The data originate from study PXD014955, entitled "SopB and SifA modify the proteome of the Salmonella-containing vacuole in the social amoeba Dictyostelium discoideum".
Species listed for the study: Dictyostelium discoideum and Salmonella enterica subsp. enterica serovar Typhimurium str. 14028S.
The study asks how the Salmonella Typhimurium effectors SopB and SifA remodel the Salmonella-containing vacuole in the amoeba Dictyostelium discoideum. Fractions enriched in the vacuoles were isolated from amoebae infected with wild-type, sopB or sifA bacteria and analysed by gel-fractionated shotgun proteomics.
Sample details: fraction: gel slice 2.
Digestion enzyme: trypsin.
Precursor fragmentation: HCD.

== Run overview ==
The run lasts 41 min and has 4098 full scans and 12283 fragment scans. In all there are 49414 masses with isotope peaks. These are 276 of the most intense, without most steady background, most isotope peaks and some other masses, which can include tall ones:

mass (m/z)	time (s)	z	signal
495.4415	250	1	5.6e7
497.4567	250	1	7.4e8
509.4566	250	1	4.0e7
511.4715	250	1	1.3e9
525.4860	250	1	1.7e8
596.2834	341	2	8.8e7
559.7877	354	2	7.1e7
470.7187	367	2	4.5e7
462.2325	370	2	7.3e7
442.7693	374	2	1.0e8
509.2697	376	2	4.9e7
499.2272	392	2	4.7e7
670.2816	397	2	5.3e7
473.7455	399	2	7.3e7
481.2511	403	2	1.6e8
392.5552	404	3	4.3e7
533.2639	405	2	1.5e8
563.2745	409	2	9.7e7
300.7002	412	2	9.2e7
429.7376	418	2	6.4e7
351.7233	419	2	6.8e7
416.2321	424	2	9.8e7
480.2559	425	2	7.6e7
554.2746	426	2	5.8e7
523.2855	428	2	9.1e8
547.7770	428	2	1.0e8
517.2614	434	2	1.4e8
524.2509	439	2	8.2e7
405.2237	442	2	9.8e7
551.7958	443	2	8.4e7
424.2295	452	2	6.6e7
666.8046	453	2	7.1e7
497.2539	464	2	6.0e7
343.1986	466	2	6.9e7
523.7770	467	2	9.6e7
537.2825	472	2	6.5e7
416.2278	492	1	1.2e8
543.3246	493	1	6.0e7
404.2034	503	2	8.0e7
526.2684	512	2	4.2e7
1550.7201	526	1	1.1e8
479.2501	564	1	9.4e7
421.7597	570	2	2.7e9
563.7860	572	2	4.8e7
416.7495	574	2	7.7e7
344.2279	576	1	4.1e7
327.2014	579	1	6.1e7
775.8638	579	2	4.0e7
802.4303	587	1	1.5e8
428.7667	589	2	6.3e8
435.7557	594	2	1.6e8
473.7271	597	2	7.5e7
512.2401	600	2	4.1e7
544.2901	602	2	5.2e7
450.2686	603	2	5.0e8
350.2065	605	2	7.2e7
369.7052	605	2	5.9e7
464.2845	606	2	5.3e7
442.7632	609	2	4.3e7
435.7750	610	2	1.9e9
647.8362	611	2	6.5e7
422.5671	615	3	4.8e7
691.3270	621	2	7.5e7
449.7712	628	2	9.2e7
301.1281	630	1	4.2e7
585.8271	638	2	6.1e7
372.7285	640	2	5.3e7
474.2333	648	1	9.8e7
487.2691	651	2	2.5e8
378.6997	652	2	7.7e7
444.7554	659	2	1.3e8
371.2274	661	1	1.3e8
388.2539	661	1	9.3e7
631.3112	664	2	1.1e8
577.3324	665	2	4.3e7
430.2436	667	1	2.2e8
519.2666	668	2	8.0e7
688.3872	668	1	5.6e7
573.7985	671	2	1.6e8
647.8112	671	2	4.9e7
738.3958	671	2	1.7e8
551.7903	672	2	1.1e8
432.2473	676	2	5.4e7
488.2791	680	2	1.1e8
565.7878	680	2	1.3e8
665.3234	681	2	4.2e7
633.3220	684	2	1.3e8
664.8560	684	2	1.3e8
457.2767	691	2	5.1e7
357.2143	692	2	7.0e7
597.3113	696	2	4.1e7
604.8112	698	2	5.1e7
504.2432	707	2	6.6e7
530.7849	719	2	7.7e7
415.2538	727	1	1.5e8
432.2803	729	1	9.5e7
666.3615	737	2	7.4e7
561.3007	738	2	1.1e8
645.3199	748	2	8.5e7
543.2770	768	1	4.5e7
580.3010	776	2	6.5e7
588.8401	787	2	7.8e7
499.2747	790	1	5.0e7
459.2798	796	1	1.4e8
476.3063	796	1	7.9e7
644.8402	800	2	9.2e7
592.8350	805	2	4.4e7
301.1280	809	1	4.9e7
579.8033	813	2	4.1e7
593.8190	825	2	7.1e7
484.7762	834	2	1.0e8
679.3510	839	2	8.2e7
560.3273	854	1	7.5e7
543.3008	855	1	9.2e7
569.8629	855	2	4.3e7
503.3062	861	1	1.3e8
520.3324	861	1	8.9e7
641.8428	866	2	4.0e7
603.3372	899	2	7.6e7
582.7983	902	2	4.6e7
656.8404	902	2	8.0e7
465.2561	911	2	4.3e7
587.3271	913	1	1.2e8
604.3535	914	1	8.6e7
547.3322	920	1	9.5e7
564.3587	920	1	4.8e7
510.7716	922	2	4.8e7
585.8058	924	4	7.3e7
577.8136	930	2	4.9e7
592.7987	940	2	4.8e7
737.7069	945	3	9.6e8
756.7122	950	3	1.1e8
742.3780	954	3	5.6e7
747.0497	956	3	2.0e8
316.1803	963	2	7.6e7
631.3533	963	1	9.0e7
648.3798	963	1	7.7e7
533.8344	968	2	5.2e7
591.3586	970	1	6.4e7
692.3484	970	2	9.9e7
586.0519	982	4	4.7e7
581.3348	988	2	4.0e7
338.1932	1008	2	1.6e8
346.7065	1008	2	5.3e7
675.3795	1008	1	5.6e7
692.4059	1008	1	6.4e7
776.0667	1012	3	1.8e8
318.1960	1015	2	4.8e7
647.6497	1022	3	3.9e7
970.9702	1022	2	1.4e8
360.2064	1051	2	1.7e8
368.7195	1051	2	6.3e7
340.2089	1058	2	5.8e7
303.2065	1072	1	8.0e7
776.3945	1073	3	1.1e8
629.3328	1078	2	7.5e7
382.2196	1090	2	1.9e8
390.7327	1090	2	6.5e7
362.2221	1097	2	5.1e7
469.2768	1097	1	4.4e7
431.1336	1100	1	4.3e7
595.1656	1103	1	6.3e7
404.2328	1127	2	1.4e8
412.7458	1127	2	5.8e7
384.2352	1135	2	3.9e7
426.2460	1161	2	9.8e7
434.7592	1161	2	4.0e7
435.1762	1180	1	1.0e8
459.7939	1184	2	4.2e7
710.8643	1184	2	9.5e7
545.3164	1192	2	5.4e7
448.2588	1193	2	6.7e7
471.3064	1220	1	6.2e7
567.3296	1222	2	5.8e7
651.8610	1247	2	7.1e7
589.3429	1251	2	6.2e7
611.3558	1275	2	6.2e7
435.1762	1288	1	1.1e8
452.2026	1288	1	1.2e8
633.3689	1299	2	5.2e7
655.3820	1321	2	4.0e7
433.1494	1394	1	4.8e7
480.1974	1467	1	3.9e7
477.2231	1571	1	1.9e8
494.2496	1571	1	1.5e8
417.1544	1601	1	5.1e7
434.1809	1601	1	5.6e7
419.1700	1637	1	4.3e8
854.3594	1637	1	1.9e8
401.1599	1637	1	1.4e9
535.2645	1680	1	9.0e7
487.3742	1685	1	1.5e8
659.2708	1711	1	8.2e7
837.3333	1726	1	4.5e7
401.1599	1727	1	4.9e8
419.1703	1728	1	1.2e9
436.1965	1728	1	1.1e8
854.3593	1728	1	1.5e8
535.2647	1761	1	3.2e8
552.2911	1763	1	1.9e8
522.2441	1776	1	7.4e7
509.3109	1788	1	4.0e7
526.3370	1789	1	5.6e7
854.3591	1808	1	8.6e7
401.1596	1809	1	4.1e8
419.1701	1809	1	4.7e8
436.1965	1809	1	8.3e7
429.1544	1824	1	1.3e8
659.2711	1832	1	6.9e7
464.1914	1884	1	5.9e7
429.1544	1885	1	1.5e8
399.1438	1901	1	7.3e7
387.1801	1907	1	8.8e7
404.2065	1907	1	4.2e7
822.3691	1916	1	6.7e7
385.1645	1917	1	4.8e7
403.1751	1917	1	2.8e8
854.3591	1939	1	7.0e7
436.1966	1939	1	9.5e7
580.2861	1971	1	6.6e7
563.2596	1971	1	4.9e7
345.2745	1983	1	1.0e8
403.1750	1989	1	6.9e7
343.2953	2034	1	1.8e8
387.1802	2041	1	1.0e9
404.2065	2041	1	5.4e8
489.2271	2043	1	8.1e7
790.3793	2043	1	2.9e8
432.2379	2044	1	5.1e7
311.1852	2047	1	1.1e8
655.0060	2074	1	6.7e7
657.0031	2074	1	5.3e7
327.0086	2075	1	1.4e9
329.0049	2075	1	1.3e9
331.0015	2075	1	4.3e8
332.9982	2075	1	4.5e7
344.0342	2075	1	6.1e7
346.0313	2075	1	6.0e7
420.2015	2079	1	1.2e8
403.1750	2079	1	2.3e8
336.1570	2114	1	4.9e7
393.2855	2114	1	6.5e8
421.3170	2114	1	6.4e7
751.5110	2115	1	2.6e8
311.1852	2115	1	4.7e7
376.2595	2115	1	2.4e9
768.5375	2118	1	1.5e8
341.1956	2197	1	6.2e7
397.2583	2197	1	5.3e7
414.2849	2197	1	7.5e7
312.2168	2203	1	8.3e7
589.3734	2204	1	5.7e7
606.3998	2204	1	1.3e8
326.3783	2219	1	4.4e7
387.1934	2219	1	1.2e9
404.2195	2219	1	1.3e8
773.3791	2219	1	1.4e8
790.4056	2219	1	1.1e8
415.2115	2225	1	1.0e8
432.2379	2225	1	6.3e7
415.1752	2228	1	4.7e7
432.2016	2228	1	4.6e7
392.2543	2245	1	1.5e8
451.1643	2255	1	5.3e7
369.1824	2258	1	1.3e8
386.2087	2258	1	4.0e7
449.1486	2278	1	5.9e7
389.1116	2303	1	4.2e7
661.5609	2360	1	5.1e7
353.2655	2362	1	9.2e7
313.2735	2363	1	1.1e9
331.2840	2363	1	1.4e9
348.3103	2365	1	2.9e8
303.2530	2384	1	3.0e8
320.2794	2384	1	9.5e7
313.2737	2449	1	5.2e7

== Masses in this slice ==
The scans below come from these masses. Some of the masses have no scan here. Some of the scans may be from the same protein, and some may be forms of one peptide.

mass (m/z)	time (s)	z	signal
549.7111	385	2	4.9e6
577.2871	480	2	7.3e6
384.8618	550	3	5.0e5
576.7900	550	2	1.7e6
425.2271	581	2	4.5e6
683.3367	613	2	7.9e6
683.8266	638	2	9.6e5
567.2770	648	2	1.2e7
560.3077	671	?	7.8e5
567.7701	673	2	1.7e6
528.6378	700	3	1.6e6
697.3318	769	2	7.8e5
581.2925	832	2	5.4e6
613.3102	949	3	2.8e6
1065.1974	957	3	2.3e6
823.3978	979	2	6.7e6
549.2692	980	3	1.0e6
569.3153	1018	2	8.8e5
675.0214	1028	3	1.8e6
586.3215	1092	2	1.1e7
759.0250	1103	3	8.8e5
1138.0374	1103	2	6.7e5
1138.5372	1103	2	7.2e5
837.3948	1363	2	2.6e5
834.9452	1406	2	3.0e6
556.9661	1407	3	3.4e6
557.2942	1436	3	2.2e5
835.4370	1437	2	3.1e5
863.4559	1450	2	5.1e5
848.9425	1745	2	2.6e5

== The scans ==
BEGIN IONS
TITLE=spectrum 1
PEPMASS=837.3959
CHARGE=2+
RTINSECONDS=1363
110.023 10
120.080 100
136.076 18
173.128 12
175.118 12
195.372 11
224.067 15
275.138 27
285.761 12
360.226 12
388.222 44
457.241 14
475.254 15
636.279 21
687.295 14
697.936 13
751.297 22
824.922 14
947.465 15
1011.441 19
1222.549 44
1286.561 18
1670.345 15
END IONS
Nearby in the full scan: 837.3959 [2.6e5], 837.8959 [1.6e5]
Fragment assignments: F immonium = 120.080, b3 = 388.222, b2 = 275.138, y6 = 751.297, y5 = 636.279, y11 = 1286.561, b4 = 475.254, b4-H2O = 457.241, a3 = 360.226, y1 = 175.118
Suggested sequence: (fo)-VFISSTFLDM(ox)QGER - 0.90
Protein: WD40 repeat-containing protein (DDB_G0293070, Q54CB5)

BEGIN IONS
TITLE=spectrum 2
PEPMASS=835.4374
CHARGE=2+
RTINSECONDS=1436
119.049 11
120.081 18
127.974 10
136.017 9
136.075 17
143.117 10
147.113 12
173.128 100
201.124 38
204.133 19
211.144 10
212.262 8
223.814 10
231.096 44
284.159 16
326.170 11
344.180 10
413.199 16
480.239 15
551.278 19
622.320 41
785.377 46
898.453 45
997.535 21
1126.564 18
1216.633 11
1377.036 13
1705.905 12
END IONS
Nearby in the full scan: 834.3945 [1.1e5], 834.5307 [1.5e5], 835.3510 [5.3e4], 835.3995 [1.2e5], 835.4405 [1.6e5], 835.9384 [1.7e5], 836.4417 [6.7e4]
Fragment assignments: a2 = 173.128, y7 = 785.377, y8 = 898.453, int. TE = 231.096, y6 = 622.320, b2 = 201.124, y9 = 997.535, y5 = 551.278, y2 = 204.133, y10 = 1126.564, F immonium = 120.081, Y immonium = 136.075, b3-H2O = 284.159, b4-H2O = 413.199, y4 = 480.239, y1 = 147.113, int. ITE-H2O = 326.170, int. ITE = 344.180
Suggested sequence: SITELEVLYAAFQ(deam)GK - 0.98
Protein: WD40 repeat-containing protein (DDB_G0293070, Q54CB5)

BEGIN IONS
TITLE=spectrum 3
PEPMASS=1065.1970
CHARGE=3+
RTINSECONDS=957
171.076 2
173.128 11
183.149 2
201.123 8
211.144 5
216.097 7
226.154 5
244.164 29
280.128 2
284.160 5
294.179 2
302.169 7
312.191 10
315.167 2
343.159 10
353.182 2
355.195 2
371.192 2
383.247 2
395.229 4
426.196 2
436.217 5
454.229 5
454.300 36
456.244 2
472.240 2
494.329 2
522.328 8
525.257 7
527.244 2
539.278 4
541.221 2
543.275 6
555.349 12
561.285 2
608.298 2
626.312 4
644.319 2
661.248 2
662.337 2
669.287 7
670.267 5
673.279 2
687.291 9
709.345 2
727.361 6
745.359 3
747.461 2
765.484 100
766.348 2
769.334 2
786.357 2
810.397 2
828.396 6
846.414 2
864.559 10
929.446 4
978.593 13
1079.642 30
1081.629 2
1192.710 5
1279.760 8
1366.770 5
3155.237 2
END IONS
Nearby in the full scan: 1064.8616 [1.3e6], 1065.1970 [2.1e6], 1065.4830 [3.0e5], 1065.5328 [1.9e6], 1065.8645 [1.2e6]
Fragment assignments: y7 = 765.484, y4 = 454.300, y10 = 1079.642, y2 = 244.164, y9 = 978.593, y5 = 555.349, a2 = 173.128, int. PIT = 312.191, y8 = 864.559, int. PITPL = 522.328, b2 = 201.123, y12 = 1279.760, b3 = 302.169, int. TN = 216.097, b6-H2O = 543.275, int. PI = 211.144, b3-H2O = 284.160, y2-H2O = 226.154, b7 = 662.337, b5-H2O = 472.240, b7-H2O = 644.319, b6 = 561.285, int. PIT-H2O = 294.179, int. PI-CO = 183.149, b4-H2O = 371.192, b9-H2O = 846.414, y7 2+ = 383.247, int. TNV = 315.167
Suggested sequence: SITSTATTTTNTQDSNDSSSITNVPITPLPK as its M+1 isotope - 0.85; or other - 0.15
Protein: WD40 repeat-containing protein (DDB_G0293070, Q54CB5)

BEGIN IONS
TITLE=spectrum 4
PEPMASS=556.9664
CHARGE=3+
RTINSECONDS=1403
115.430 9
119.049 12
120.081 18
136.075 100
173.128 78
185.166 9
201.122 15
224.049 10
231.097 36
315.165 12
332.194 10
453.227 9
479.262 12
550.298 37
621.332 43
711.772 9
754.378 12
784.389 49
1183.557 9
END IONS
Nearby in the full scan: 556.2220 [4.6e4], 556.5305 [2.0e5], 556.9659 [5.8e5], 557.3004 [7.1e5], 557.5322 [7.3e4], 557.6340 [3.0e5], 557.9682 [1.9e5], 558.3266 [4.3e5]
Against scan 2, the neutral mass is about 0.98 Da lighter. Recurring here: scan 2's b2. Moved by the same mass: scan 2's y4 to 479.262, y5 to 550.298, y6 to 621.332, y7 to 784.389.
Fragment assignments: Y immonium = 136.075, a2 = 173.128, y7 = 784.389, y6 = 621.332, y5 = 550.298, int. TE = 231.097, F immonium = 120.081, b2 = 201.122, y4 = 479.262, y3-NH3 = 315.165, y3 = 332.194
Suggested sequence: SITELEVLYAAFQGK - 0.90
Protein: WD40 repeat-containing protein (DDB_G0293070, Q54CB5)

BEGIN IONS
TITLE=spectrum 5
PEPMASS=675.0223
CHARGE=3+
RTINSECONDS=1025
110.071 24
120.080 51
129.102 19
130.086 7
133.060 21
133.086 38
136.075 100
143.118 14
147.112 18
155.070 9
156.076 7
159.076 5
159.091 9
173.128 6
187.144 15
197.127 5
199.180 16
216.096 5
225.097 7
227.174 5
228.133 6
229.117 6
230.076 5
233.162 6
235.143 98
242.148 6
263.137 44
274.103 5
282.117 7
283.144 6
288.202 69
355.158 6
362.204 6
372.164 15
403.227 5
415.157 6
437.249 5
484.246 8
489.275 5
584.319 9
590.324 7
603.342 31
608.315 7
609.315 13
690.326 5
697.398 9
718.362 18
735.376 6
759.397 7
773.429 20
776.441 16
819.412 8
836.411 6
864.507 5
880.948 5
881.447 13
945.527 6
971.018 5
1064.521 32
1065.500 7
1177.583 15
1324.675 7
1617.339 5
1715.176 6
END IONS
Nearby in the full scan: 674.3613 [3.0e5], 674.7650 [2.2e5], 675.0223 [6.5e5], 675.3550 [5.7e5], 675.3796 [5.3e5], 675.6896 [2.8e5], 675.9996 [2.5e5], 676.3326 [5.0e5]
Fragment assignments: Y immonium = 136.075, a2 = 235.143, y2 = 288.202, F immonium = 120.080, b2 = 263.137, y10 = 1064.521, y5 = 603.342, H immonium = 110.071, y6 = 718.362, int. SHF = 372.164, y11 = 1177.583, y7 = 819.412, y12 = 1324.675, int. SH = 225.097, b3 = 362.204, int. ID = 229.117, y16 2+ = 880.948, int. VISH = 437.249, y3 = 403.227
Suggested sequence: YVVISHFIGSTTDSIDIR - 0.99
Protein: WD40 repeat-containing protein (DDB_G0293070, Q54CB5)

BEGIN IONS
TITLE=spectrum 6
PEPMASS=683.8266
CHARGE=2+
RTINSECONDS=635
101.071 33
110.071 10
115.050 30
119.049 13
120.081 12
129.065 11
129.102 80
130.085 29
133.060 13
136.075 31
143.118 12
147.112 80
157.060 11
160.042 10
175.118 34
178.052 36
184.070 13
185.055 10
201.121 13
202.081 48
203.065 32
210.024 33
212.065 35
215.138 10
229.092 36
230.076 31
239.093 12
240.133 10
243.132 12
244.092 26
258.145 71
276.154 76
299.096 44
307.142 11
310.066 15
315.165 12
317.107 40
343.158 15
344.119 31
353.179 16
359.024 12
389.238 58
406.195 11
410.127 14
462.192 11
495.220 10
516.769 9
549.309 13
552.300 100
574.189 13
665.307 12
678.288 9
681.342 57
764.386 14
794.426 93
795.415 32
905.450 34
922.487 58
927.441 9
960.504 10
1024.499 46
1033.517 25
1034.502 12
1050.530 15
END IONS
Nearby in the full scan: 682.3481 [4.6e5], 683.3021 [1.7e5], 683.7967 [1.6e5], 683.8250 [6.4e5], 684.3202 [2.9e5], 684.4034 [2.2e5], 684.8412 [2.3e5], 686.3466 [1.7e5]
Fragment assignments: y4 = 552.300, y6 = 794.426, y1-H2O = 129.102, y1 = 147.112, y2 = 276.154, y2-H2O = 258.145, y7 = 922.487, y3 = 389.238, y5 = 681.342, b3 = 202.081, b4-H2O = 299.096, b4 = 317.107, y7-NH3 = 905.450, Q immonium = 101.071, int. SD = 203.065, Y immonium = 136.075, b2 = 115.050, y1-NH3 = 130.085, int. DQ = 244.092, y8-NH3 = 1033.517, b3-H2O = 184.070, int. LQ(deam) = 243.132, int. LQ(deam)Y = 406.195, int. SD-H2O = 185.055, int. LQ(deam)-CO = 215.138, y8-H2O 2+ = 516.769
Suggested sequence: GGSDQQLQ(deam)YIEK - 0.99
Protein: WD40 repeat-containing protein (DDB_G0293070, Q54CB5)

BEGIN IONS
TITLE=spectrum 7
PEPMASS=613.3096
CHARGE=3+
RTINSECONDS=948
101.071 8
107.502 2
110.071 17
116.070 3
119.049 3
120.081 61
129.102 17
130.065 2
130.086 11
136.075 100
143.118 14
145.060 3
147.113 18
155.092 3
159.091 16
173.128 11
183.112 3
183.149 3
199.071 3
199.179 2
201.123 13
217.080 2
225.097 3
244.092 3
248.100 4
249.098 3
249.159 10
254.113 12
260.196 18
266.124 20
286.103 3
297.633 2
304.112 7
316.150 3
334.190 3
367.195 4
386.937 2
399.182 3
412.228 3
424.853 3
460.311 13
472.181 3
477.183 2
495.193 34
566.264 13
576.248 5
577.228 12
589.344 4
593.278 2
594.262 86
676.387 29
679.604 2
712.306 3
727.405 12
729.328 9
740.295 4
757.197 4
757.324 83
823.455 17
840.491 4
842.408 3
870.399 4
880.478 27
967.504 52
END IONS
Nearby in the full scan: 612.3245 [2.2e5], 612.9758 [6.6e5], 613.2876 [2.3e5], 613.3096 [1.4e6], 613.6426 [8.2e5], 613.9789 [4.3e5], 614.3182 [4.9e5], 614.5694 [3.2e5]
Fragment assignments: Y immonium = 136.075, b5 = 594.262, b6 = 757.324, F immonium = 120.081, y9 = 967.504, b4 = 495.193, y6 = 676.387, y8 = 880.478, b2 = 266.124, y2 = 260.196, y1 = 147.113, H immonium = 110.071, y7 = 823.455, y1-H2O = 129.102, y4 = 460.311, int. IS = 201.123, a5 = 566.264, b5-NH3 = 577.228, int. IS-CO = 173.128, y1-NH3 = 130.086, a6 = 729.328, Q immonium = 101.071, int. SES = 304.112, b5-H2O = 576.248, b7 = 870.399, b6-NH3 = 740.295, b4 2+ = 248.100, int. SES-H2O = 286.103, int. IS-H2O = 183.112, y7 2+ = 412.228, int. SG = 145.060, int. SE-H2O = 199.071, b2-NH3 = 249.098, a7 = 842.408, int. SE = 217.080, b4-H2O = 477.183, b5 2+ = 297.633
Suggested sequence: HQNDVYISGFSESILK as its M+1 isotope - 0.99
Protein: WD40 repeat-containing protein (DDB_G0293070, Q54CB5)

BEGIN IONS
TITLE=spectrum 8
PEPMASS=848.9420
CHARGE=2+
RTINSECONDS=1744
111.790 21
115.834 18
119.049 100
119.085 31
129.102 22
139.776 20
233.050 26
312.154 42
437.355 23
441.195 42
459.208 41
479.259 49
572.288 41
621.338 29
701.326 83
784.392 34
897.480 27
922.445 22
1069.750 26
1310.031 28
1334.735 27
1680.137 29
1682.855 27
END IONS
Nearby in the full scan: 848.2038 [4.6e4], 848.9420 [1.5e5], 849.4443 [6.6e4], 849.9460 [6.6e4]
Against scan 4, the neutral mass is about 27.99 Da heavier. Recurring here: that scan's y4, y6 and y7.
Fragment assignments: b6 = 701.326, y4 = 479.259, b4-H2O = 441.195, b3-H2O = 312.154, b4 = 459.208, b5 = 572.288, y7 = 784.392, y6 = 621.338, y8 = 897.480, y1-H2O = 129.102
Suggested sequence: (fo)-SITELEVLYAAFQGK - 0.90
Protein: WD40 repeat-containing protein (DDB_G0293070, Q54CB5)

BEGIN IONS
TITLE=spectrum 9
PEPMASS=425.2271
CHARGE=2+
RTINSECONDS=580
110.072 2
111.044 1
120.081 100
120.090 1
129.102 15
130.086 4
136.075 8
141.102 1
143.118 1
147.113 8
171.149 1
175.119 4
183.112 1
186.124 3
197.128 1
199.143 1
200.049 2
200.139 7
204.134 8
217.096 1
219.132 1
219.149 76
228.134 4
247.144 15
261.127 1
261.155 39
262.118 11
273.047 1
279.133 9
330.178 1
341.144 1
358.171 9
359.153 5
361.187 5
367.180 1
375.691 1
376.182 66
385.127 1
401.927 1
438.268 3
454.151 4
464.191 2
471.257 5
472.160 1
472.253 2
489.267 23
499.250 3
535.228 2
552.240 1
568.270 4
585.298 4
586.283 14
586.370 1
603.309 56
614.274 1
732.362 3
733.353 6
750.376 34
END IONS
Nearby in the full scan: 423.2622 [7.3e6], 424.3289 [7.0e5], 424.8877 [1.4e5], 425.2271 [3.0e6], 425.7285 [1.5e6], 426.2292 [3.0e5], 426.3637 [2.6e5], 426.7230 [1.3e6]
Fragment assignments: F immonium = 120.081, a2 = 219.149, y4 = 376.182, y6 = 603.309, y3 = 261.155, y7 = 750.376, y5 = 489.267, b2 = 247.144, y1-H2O = 129.102, y6-NH3 = 586.283, int. FN = 262.118, y4-H2O = 358.171, y1 = 147.113, y2 = 204.134, int. NL-CO = 200.139, y7-NH3 = 733.353, b3 = 361.187, y4-NH3 = 359.153, int. NL = 228.134, y1-NH3 = 130.086, y2-H2O = 186.124, y7 2+ = 375.691, y7-NH3 2+ = 367.180
Suggested sequence: VFNLN(deam)GGK - 0.99
Protein: WD40 repeat-containing protein (DDB_G0293070, Q54CB5)

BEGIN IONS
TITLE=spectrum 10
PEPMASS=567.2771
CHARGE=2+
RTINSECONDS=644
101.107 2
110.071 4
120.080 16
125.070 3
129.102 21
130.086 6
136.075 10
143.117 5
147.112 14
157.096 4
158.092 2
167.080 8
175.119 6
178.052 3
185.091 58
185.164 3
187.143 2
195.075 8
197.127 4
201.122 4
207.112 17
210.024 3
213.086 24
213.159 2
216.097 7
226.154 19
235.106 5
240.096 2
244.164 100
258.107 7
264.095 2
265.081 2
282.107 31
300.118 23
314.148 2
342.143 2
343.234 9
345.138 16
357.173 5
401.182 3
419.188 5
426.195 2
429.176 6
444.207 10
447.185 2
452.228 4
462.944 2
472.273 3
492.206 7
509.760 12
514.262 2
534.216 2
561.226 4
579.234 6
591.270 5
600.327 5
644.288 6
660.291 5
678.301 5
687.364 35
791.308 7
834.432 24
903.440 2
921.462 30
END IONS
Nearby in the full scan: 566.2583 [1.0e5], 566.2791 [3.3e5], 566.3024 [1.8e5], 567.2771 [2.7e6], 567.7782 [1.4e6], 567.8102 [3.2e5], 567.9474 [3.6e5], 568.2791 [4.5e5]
Fragment assignments: y2 = 244.164, a2 = 185.091, y6 = 687.364, b3-H2O = 282.107, y8 = 921.462, b2 = 213.086, y7 = 834.432, b3 = 300.118, y1-H2O = 129.102, y2-H2O = 226.154, int. SF-CO = 207.112, F immonium = 120.080, int. SQE = 345.138, y1 = 147.112, y9 2+ = 509.760, int. SQEV = 444.207, y3 = 343.234, b2-H2O = 195.075, int. FSQE = 492.206, int. SQ = 216.097, int. QE = 258.107, y1-NH3 = 130.086, b4-H2O = 429.176, y5 = 600.327, int. SF = 235.106, int. QEV = 357.173, a4 = 419.188, y8-H2O 2+ = 452.228, int. VP = 197.127, y4 = 472.273, int. QE-H2O = 240.096, b5 = 534.216, K immonium = 101.107, b4 = 447.185
Suggested sequence: DPSFSQEVPK - 0.99
Protein: WD40 repeat-containing protein (DDB_G0293070, Q54CB5)

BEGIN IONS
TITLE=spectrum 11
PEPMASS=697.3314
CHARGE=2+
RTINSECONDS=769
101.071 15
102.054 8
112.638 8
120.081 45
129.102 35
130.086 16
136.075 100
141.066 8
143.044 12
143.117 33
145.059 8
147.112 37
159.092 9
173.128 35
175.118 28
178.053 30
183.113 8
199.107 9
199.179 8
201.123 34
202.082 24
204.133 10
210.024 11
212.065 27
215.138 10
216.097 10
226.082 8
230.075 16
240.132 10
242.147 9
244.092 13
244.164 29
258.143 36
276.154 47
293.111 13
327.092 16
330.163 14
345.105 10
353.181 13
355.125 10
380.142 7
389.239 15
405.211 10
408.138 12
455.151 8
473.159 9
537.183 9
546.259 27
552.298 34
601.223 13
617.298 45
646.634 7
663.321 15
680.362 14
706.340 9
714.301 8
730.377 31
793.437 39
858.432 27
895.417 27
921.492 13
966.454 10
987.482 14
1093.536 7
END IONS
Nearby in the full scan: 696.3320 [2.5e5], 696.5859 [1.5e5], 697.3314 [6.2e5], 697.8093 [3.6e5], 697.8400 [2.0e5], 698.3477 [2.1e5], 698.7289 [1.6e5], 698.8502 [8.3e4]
Relative to scan 6, this peptide measures about 27.01 Da heavier. Recurring here: that scan's y1, y2, y3 and y4.
Fragment assignments: Y immonium = 136.075, y2 = 276.154, y10-H2O 2+ = 617.298, y6 = 793.437, y1 = 147.112, y2-H2O = 258.143, y1-H2O = 129.102, y4 = 552.298, b3-H2O = 212.065, a3 = 202.082, y1-NH3 = 130.086, b4-H2O = 327.092, b3 = 230.075, y3 = 389.239, y5-NH3 = 663.321, Q immonium = 101.071, y5 = 680.362, b6 = 601.223, int. DQ = 244.092, y7 = 921.492, b2 = 143.044, int. LQY = 405.211, int. DQ-CO = 216.097, b4 = 345.105, b5 = 473.159, int. QL = 242.147, b5-H2O = 455.151, E immonium = 102.054, b7 = 714.301, int. GS = 145.059
Suggested sequence: (fo)-GGSDQQLQYIEK - 0.85; or other - 0.15
Protein: WD40 repeat-containing protein (DDB_G0293070, Q54CB5)

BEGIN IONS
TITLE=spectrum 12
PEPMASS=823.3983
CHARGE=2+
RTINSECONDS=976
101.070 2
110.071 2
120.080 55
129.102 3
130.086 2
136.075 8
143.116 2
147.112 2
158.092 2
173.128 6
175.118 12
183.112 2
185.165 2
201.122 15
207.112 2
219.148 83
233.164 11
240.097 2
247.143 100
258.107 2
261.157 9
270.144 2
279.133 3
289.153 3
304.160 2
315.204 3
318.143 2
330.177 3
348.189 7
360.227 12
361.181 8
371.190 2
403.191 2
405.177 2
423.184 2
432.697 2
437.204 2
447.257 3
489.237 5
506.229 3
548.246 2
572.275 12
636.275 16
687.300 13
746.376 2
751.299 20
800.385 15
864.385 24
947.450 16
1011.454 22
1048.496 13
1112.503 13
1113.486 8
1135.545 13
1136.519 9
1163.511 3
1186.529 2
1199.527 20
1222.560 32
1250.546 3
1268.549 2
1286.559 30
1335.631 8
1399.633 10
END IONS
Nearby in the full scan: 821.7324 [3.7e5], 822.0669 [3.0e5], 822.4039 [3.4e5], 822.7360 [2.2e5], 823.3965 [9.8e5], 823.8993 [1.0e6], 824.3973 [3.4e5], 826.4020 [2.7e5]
Compared with scan 1, this peptide measures about 28.00 Da lighter. Shared peaks include scan 1's y1, y5, y6 and y11. Shifted by that mass: that scan's b2 to 247.143, b3 to 360.227, b4 to 447.257.
Fragment assignments: b2 = 247.143, a2 = 219.148, F immonium = 120.080, y11-CH4SO = 1222.560, y11 = 1286.559, y7 = 864.385, y8 = 1011.454, y10 = 1199.527, y6 = 751.299, y5 = 636.275, y8-CH4SO = 947.450, y7-CH4SO = 800.385, int. IS = 201.122, y9 = 1112.503, y9-CH4SO = 1048.496, y6-CH4SO = 687.300, y1 = 175.118, b3 = 360.227, y5-CH4SO = 572.275, int. FI-CO = 233.164, y12 = 1399.633, int. FI = 261.157, y3 = 361.181, int. FIS = 348.189, int. IS-CO = 173.128, y4 = 489.237, b4 = 447.257, int. FIS-H2O = 330.177, y8 2+ = 506.229, int. IS-H2O = 183.112, y11-H2O = 1268.549, Q immonium = 101.070, y1-NH3 = 158.092, y7 2+ = 432.697, int. SSTF = 423.184, y2 = 304.160
Suggested sequence: VFISSTFLDM(ox)QGER - 0.99
Protein: WD40 repeat-containing protein (DDB_G0293070, Q54CB5)

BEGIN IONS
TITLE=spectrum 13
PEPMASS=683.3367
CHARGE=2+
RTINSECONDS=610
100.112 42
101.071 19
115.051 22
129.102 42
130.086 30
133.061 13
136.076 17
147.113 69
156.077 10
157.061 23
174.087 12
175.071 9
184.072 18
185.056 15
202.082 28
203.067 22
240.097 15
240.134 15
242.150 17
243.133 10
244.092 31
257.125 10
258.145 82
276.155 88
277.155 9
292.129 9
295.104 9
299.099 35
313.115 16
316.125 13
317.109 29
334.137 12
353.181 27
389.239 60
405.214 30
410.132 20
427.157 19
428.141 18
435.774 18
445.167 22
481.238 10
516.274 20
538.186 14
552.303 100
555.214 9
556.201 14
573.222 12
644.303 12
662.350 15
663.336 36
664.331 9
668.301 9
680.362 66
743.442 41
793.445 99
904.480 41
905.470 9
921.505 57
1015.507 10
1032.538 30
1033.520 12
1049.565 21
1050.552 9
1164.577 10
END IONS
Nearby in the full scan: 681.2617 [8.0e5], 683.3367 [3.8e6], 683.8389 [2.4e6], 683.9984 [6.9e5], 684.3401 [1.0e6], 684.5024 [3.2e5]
Against scan 6, this peptide measures about 0.98 Da lighter. Recurring here: scan 6's b2, b3, b4, y1, y2, y3 and y4. Moved by the same mass: scan 6's y5 to 680.362, y6 to 793.445, y7 to 921.505.
Fragment assignments: y4 = 552.303, y6 = 793.445, y2 = 276.155, y2-H2O = 258.145, y1 = 147.113, y5 = 680.362, y3 = 389.239, y7 = 921.505, y1-H2O = 129.102, y7-NH3 = 904.480, y5-NH3 = 663.336, b4-H2O = 299.099, int. DQ = 244.092, int. LQY = 405.214, y1-NH3 = 130.086, y8-NH3 = 1032.538, b4 = 317.109, b3 = 202.082, int. SD = 203.067, b2 = 115.051, b5 = 445.167, y8 = 1049.565, y8-H2O 2+ = 516.274, b5-H2O = 427.157, Q immonium = 101.071, b5-NH3 = 428.141, b3-H2O = 184.072, Y immonium = 136.076, int. QL = 242.150, y5-H2O = 662.350, int. SD-H2O = 185.056, b6-NH3 = 556.201, a3 = 174.087, b6 = 573.222, int. IE = 243.133, int. QQ = 257.125, int. YI = 277.155, b6-H2O = 555.214, b7-H2O = 668.301, int. QY = 292.129, int. SD-CO = 175.071
Suggested sequence: GGSDQQLQYIEK - 0.99
Protein: WD40 repeat-containing protein (DDB_G0293070, Q54CB5)

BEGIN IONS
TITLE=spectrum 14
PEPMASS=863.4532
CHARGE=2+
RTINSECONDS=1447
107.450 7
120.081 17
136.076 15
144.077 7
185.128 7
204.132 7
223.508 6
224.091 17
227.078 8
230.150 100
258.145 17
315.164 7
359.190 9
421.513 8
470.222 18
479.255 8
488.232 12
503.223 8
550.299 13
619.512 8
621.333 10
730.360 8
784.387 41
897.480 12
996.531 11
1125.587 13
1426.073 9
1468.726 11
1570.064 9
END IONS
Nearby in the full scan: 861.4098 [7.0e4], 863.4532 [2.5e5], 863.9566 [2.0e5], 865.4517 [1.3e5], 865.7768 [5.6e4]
Compared with scan 4, this peptide measures about 57.01 Da heavier. The peaks in common include that scan's y4, y5, y6 and y7. Moved by the same mass: that scan's b2 to 258.145.
Fragment assignments: a2 = 230.150, y7 = 784.387, b4-H2O = 470.222, b2 = 258.145, F immonium = 120.081, Y immonium = 136.076, y5 = 550.299, y10 = 1125.587, b4 = 488.232, y8 = 897.480, y9 = 996.531, y6 = 621.333, b3 = 359.190, y4 = 479.255, b6 = 730.360, y3-NH3 = 315.164, y2 = 204.132
Suggested sequence: (cam)-SITELEVLYAAFQGK - 0.70; or other - 0.30
Protein: WD40 repeat-containing protein (DDB_G0293070, Q54CB5), if the peptide is right

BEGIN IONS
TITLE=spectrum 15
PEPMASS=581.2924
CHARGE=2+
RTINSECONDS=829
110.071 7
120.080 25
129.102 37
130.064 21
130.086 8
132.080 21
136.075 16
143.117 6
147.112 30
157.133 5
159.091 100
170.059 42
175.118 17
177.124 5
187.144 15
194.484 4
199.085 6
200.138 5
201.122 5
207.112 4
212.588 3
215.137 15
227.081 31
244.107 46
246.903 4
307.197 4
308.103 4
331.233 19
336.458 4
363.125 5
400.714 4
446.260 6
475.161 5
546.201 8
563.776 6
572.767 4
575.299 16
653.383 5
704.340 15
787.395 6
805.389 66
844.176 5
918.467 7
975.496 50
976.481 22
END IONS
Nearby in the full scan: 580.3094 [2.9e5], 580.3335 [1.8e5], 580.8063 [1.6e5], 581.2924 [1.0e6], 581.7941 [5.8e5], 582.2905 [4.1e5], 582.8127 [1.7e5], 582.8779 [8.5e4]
Fragment assignments: W immonium = 159.091, y7 = 805.389, y9 = 975.496, b2 = 244.107, y1-H2O = 129.102, y1 = 147.112, y3 = 331.233, y5 = 575.299, int. IT-CO = 187.144, y6 = 704.340, int. IT = 215.137, y1-NH3 = 130.086, y8 = 918.467, y4 = 446.260, int. TEED = 475.161, p-NH3 2+ = 572.767
Suggested sequence: WGITEEDALK - 0.99
Protein: WD40 repeat-containing protein (DDB_G0293070, Q54CB5)

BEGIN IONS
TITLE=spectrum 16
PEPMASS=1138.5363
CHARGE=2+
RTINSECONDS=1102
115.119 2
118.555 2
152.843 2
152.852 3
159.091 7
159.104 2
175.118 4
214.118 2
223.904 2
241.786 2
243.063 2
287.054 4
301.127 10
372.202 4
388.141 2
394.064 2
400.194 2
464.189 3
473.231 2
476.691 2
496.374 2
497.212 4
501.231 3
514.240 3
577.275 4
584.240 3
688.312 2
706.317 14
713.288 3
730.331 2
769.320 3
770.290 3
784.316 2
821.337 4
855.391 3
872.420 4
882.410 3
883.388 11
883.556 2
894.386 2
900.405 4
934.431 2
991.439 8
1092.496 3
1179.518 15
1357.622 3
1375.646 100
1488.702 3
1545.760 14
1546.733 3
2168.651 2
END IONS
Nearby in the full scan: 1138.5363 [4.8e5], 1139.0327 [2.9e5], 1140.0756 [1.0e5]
Fragment assignments: y12 = 1375.646, y10 = 1179.518, y14 = 1545.760, y5 = 706.317, b9-NH3 = 883.388, b3 = 301.127, y8 = 991.439, W immonium = 159.091, b9 = 900.405, b5-NH3 = 497.212, a4 = 372.202, y1 = 175.118, y16-H2O 2+ = 872.420, y6 = 821.337, y4 = 577.275, b5 = 514.240, y3 = 464.189, b7-NH3 = 713.288, y9 = 1092.496, b6-NH3 = 584.240, b8-H2O = 769.320, b9-H2O = 882.410, y12-H2O = 1357.622, b4 = 400.194, y5-H2O = 688.312, int. VN = 214.118, y7 = 934.431
Suggested sequence: WGGVNSEGIPVSTGLDELC(cam)ER as its M+1 isotope - 0.99
Protein: WD40 repeat-containing protein (DDB_G0293070, Q54CB5)

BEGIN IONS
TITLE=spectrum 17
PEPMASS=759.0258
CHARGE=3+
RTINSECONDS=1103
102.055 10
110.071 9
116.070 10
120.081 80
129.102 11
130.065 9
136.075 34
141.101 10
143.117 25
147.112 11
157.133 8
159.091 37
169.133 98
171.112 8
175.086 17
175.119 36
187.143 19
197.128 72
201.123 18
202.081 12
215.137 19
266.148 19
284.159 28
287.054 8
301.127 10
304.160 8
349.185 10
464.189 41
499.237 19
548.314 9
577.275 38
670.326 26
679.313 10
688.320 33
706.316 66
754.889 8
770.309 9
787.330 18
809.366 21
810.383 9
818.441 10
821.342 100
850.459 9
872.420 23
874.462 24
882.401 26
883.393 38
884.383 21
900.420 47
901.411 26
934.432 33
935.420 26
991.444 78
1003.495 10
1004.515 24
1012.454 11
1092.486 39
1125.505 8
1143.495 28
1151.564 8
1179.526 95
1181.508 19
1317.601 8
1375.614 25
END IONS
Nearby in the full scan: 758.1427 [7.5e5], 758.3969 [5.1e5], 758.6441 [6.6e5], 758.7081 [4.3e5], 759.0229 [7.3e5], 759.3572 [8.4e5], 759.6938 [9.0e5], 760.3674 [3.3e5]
Fragment assignments: y6 = 821.342, int. PV-CO = 169.133, y10 = 1179.526, y8 = 991.444, int. PV = 197.128, y5 = 706.316, b9 = 900.420, y3 = 464.189, y9 = 1092.486, b9-NH3 = 883.393, y4 = 577.275, W immonium = 159.091, y1 = 175.119, y12 2+ = 688.320, y7 = 934.432, int. PVS = 284.159, b9-H2O = 882.401, int. GI-CO = 143.117, y16-H2O 2+ = 872.420, int. PVS-H2O = 266.148, b8 = 787.330, int. NS = 202.081, b3 = 301.127, y12-H2O 2+ = 679.313, E immonium = 102.055, b8-NH3 = 770.309, int. GI = 171.112, y2 = 304.160
Suggested sequence: WGGVNSEGIPVSTGLDELC(cam)ER - 0.99
Protein: WD40 repeat-containing protein (DDB_G0293070, Q54CB5)

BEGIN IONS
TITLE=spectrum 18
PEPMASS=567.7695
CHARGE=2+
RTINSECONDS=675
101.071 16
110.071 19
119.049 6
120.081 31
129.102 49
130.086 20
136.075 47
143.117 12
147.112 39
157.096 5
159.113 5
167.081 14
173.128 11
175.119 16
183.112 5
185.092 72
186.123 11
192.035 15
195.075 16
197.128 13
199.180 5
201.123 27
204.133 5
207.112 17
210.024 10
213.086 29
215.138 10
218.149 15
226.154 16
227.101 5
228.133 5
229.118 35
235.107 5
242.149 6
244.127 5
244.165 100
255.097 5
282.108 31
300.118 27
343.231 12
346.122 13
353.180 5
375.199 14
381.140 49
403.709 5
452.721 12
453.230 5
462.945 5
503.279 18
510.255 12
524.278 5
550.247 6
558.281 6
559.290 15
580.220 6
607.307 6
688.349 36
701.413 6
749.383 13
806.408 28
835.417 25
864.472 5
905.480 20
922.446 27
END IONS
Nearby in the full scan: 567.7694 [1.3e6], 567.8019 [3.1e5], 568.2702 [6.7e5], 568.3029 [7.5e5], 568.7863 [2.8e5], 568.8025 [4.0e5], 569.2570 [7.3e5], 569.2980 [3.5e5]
Relative to scan 10, the neutral mass is about 0.98 Da heavier. Shared peaks include scan 10's b2, b3, y1, y2 and y3. Shifted by that mass, divided by the ion's charge: that scan's y6 to 688.349, y7 to 835.417, y8 to 922.446, y9 2+ to 510.255.
Fragment assignments: y2 = 244.165, a2 = 185.092, y1-H2O = 129.102, y1 = 147.112, y6 = 688.349, int. EV = 229.118, F immonium = 120.081, b3-H2O = 282.108, b2 = 213.086, y8 = 922.446, b3 = 300.118, int. EV-CO = 201.123, y7 = 835.417, y1-NH3 = 130.086, int. SF-CO = 207.112, b2-H2O = 195.075, y2-H2O = 226.154, int. VP = 197.128, int. SQ(deam)E = 346.122, y3 = 343.231, y9 2+ = 510.255, y8-H2O 2+ = 452.721, int. SF = 235.107
Suggested sequence: DPSFSQ(deam)EVPK - 0.95
Protein: WD40 repeat-containing protein (DDB_G0293070, Q54CB5)

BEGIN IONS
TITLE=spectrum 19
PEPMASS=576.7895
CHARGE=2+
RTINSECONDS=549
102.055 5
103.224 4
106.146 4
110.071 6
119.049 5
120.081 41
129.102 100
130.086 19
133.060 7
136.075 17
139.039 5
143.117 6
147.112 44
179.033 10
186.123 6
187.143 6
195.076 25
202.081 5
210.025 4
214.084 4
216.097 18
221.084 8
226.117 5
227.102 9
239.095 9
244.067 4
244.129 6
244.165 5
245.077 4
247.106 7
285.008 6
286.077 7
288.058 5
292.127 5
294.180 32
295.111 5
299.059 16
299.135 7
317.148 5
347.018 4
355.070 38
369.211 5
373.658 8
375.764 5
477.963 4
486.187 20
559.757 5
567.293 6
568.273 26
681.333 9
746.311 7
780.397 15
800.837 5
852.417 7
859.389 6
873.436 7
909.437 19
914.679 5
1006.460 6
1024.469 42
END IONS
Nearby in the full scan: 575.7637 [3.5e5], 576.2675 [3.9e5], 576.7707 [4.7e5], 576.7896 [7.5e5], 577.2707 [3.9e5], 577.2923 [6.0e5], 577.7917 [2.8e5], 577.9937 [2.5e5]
Fragment assignments: y1-H2O = 129.102, y1 = 147.112, y8 = 1024.469, F immonium = 120.081, y2 = 294.180, p-NH3 2+ = 568.273, y1-NH3 = 130.086, y7 = 909.437, y6 = 780.397, y5 = 681.333, b2-NH3 = 227.102, b6 2+ = 373.658, b6 = 746.311, y4 = 567.293, b2 = 244.129, b7 = 859.389, b8 = 1006.460, b2-H2O = 226.117, E immonium = 102.055, int. DE = 245.077
Suggested sequence: KDEVNC(cam)LFK - 0.99
Protein: WD40 repeat-containing protein (DDB_G0293070, Q54CB5)

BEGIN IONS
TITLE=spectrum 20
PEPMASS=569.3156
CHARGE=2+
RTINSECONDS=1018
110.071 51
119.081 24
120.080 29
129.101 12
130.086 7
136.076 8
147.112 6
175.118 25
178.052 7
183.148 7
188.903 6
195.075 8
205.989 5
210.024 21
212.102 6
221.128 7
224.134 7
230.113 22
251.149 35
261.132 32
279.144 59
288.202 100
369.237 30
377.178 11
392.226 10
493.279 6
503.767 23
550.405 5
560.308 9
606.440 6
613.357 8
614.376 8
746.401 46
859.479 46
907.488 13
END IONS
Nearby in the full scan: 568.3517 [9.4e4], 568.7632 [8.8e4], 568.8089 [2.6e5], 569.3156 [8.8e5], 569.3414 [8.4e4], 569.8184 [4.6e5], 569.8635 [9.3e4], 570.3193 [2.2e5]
Fragment assignments: y2 = 288.202, b2 = 279.144, H immonium = 110.071, y7 = 859.479, y6 = 746.401, a2 = 251.149, b2-H2O = 261.132, y1 = 175.118, b3 = 392.226, p-H2O 2+ = 560.308, b4 = 493.279
Suggested sequence: (fo)-IHLTEIDLR - 0.85; or other - 0.15
Protein: WD40 repeat-containing protein (DDB_G0293070, Q54CB5)

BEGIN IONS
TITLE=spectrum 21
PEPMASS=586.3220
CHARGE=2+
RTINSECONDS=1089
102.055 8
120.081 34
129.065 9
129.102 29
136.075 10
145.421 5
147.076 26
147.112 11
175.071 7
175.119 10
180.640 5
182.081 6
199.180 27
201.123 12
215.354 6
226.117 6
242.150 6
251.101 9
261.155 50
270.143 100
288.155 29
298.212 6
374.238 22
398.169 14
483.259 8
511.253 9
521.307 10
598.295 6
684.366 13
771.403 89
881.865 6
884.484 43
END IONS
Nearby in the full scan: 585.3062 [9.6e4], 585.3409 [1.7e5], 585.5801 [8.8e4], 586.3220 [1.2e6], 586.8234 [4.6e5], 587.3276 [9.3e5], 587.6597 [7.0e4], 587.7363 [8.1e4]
Fragment assignments: b3-H2O = 270.143, y6 = 771.403, y2 = 261.155, y7 = 884.484, F immonium = 120.081, y1-H2O = 129.102, b3 = 288.155, a2 = 147.076, y3 = 374.238, int. SYF = 398.169, y5 = 684.366, int. SL = 201.123, y1 = 147.112, Y immonium = 136.075, y4 = 521.307, int. ISYF = 511.253, int. SY = 251.101, b2 = 175.071
Suggested sequence: SSLISYFINK - 0.99
Protein: WD40 repeat-containing protein (DDB_G0293070, Q54CB5)

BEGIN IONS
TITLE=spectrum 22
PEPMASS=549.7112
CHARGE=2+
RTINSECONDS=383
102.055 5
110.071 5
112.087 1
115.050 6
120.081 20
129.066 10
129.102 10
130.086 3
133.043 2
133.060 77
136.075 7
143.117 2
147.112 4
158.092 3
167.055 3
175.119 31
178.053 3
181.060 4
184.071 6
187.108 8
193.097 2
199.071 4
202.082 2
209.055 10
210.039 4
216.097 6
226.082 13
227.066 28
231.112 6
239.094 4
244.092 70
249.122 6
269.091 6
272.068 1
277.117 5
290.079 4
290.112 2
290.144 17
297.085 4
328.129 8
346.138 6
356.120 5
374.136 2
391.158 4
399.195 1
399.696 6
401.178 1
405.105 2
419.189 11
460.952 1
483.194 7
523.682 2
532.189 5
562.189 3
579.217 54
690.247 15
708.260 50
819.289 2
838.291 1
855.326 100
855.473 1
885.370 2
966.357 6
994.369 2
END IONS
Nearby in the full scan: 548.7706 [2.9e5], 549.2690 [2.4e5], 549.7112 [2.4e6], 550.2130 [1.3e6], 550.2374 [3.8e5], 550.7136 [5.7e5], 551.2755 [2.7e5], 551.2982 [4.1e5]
Fragment assignments: y6 = 855.326, b2 = 244.092, y4 = 579.217, y5 = 708.260, y1 = 175.119, b2-NH3 = 227.066, F immonium = 120.081, y2 = 290.144, y5-H2O = 690.247, b2-H2O = 226.082, y3 = 419.189, y7-H2O 2+ = 483.194, int. FE-CO = 249.122, a2 = 216.097, y7-NH3 = 966.357, E immonium = 102.055, int. FE = 277.117, int. EC(cam) = 290.079, b3 = 391.158, y4-NH3 = 562.189, y1-NH3 = 158.092, b3-NH3 = 374.136, y4 2+ = 290.112, int. C(cam)ED = 405.105, C(cam) immonium = 133.043, int. EC(cam)-H2O = 272.068, y3-H2O = 401.178, R-NH3 immonium = 112.087
Suggested sequence: DQFEC(cam)EDR - 0.99
Protein: WD40 repeat-containing protein (DDB_G0293070, Q54CB5)

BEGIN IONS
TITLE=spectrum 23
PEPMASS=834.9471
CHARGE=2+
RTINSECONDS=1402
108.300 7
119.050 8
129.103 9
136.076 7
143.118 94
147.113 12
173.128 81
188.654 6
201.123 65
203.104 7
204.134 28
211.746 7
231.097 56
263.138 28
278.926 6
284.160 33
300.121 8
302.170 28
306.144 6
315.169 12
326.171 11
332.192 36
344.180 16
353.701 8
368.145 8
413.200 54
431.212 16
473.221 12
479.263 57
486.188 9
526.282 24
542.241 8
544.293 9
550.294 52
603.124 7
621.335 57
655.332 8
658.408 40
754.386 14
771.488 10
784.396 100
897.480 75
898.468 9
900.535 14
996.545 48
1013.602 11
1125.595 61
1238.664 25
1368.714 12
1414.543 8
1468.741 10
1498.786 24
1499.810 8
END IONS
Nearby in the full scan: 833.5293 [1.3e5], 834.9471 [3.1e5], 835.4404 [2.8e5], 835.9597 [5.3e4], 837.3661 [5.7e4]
The same neutral mass as scan 4, in a different charge state and at about the same time. Recurring here: that scan's b2, y3, y4, y5, y6 and y7.
Fragment assignments: y7 = 784.396, a2 = 173.128, y8 = 897.480, b2 = 201.123, y10 = 1125.595, y6 = 621.335, y4 = 479.263, int. TE = 231.097, b4-H2O = 413.200, y5 = 550.294, y9 = 996.545, y3 = 332.192, b3-H2O = 284.160, y2 = 204.134, b3 = 302.170, y11 = 1238.664, b5-H2O = 526.282, int. ITE = 344.180, b4 = 431.212, b7-H2O = 754.386, int. TELE = 473.221, y1 = 147.113, y3-NH3 = 315.169, int. ITE-H2O = 326.171, y13 = 1468.741, y1-H2O = 129.103, b5 = 544.293, b6-H2O = 655.332, Y immonium = 136.076, int. TE-CO = 203.104, int. YAA = 306.144
Suggested sequence: SITELEVLYAAFQGK - 0.99
Protein: WD40 repeat-containing protein (DDB_G0293070, Q54CB5)

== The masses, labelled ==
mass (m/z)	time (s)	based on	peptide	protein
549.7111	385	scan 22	DQFEC(cam)EDR	WD40 repeat-containing protein (Q54CB5)
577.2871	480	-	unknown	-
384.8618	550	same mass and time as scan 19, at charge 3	KDEVNC(cam)LFK	WD40 repeat-containing protein (Q54CB5)
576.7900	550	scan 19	KDEVNC(cam)LFK	WD40 repeat-containing protein (Q54CB5)
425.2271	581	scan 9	VFNLN(deam)GGK	WD40 repeat-containing protein (Q54CB5)
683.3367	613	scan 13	GGSDQQLQYIEK	WD40 repeat-containing protein (Q54CB5)
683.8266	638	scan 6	GGSDQQLQ(deam)YIEK	WD40 repeat-containing protein (Q54CB5)
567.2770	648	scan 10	DPSFSQEVPK	WD40 repeat-containing protein (Q54CB5)
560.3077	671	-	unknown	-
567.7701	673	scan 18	DPSFSQ(deam)EVPK	WD40 repeat-containing protein (Q54CB5)
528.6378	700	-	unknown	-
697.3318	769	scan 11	(fo)-GGSDQQLQYIEK	WD40 repeat-containing protein (Q54CB5)
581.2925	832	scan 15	WGITEEDALK	WD40 repeat-containing protein (Q54CB5)
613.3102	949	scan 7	HQNDVYISGFSESILK as its M+1 isotope	WD40 repeat-containing protein (Q54CB5)
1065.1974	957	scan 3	SITSTATTTTNTQDSNDSSSITNVPITPLPK as its M+1 isotope	WD40 repeat-containing protein (Q54CB5)
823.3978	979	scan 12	VFISSTFLDM(ox)QGER	WD40 repeat-containing protein (Q54CB5)
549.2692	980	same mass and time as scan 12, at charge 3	VFISSTFLDM(ox)QGER	WD40 repeat-containing protein (Q54CB5)
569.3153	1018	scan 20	(fo)-IHLTEIDLR	WD40 repeat-containing protein (Q54CB5)
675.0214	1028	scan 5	YVVISHFIGSTTDSIDIR	WD40 repeat-containing protein (Q54CB5)
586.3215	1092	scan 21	SSLISYFINK	WD40 repeat-containing protein (Q54CB5)
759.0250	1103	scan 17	WGGVNSEGIPVSTGLDELC(cam)ER	WD40 repeat-containing protein (Q54CB5)
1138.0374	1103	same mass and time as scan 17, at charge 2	WGGVNSEGIPVSTGLDELC(cam)ER	WD40 repeat-containing protein (Q54CB5)
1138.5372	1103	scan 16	WGGVNSEGIPVSTGLDELC(cam)ER as its M+1 isotope	WD40 repeat-containing protein (Q54CB5)
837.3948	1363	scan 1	(fo)-VFISSTFLDM(ox)QGER	WD40 repeat-containing protein (Q54CB5)
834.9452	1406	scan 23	SITELEVLYAAFQGK	WD40 repeat-containing protein (Q54CB5)
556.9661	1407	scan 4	SITELEVLYAAFQGK	WD40 repeat-containing protein (Q54CB5)
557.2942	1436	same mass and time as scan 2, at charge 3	SITELEVLYAAFQ(deam)GK	WD40 repeat-containing protein (Q54CB5)
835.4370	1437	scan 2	SITELEVLYAAFQ(deam)GK	WD40 repeat-containing protein (Q54CB5)
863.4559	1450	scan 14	(cam)-SITELEVLYAAFQGK (uncertain)	WD40 repeat-containing protein (Q54CB5), if the peptide is right
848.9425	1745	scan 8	(fo)-SITELEVLYAAFQGK	WD40 repeat-containing protein (Q54CB5)

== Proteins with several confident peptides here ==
- Scans 1, 2, 3, 4, 5, 6, 7, 8, 9, 10, 11, 12, 13, 15, 16, 17, 18, 19, 20, 21, 22 and 23: 14 peptides of WD40 repeat-containing protein (DDB_G0293070, Q54CB5). These scans cover residues 616-631, 637-648, 661-691, 703-716, 736-754, 806-820, 833-842, 846-853, 883-903, 915-922, 963-971, 1007-1016 and 1033-1050 of its 2430 residues. Scan 14 may belong here too.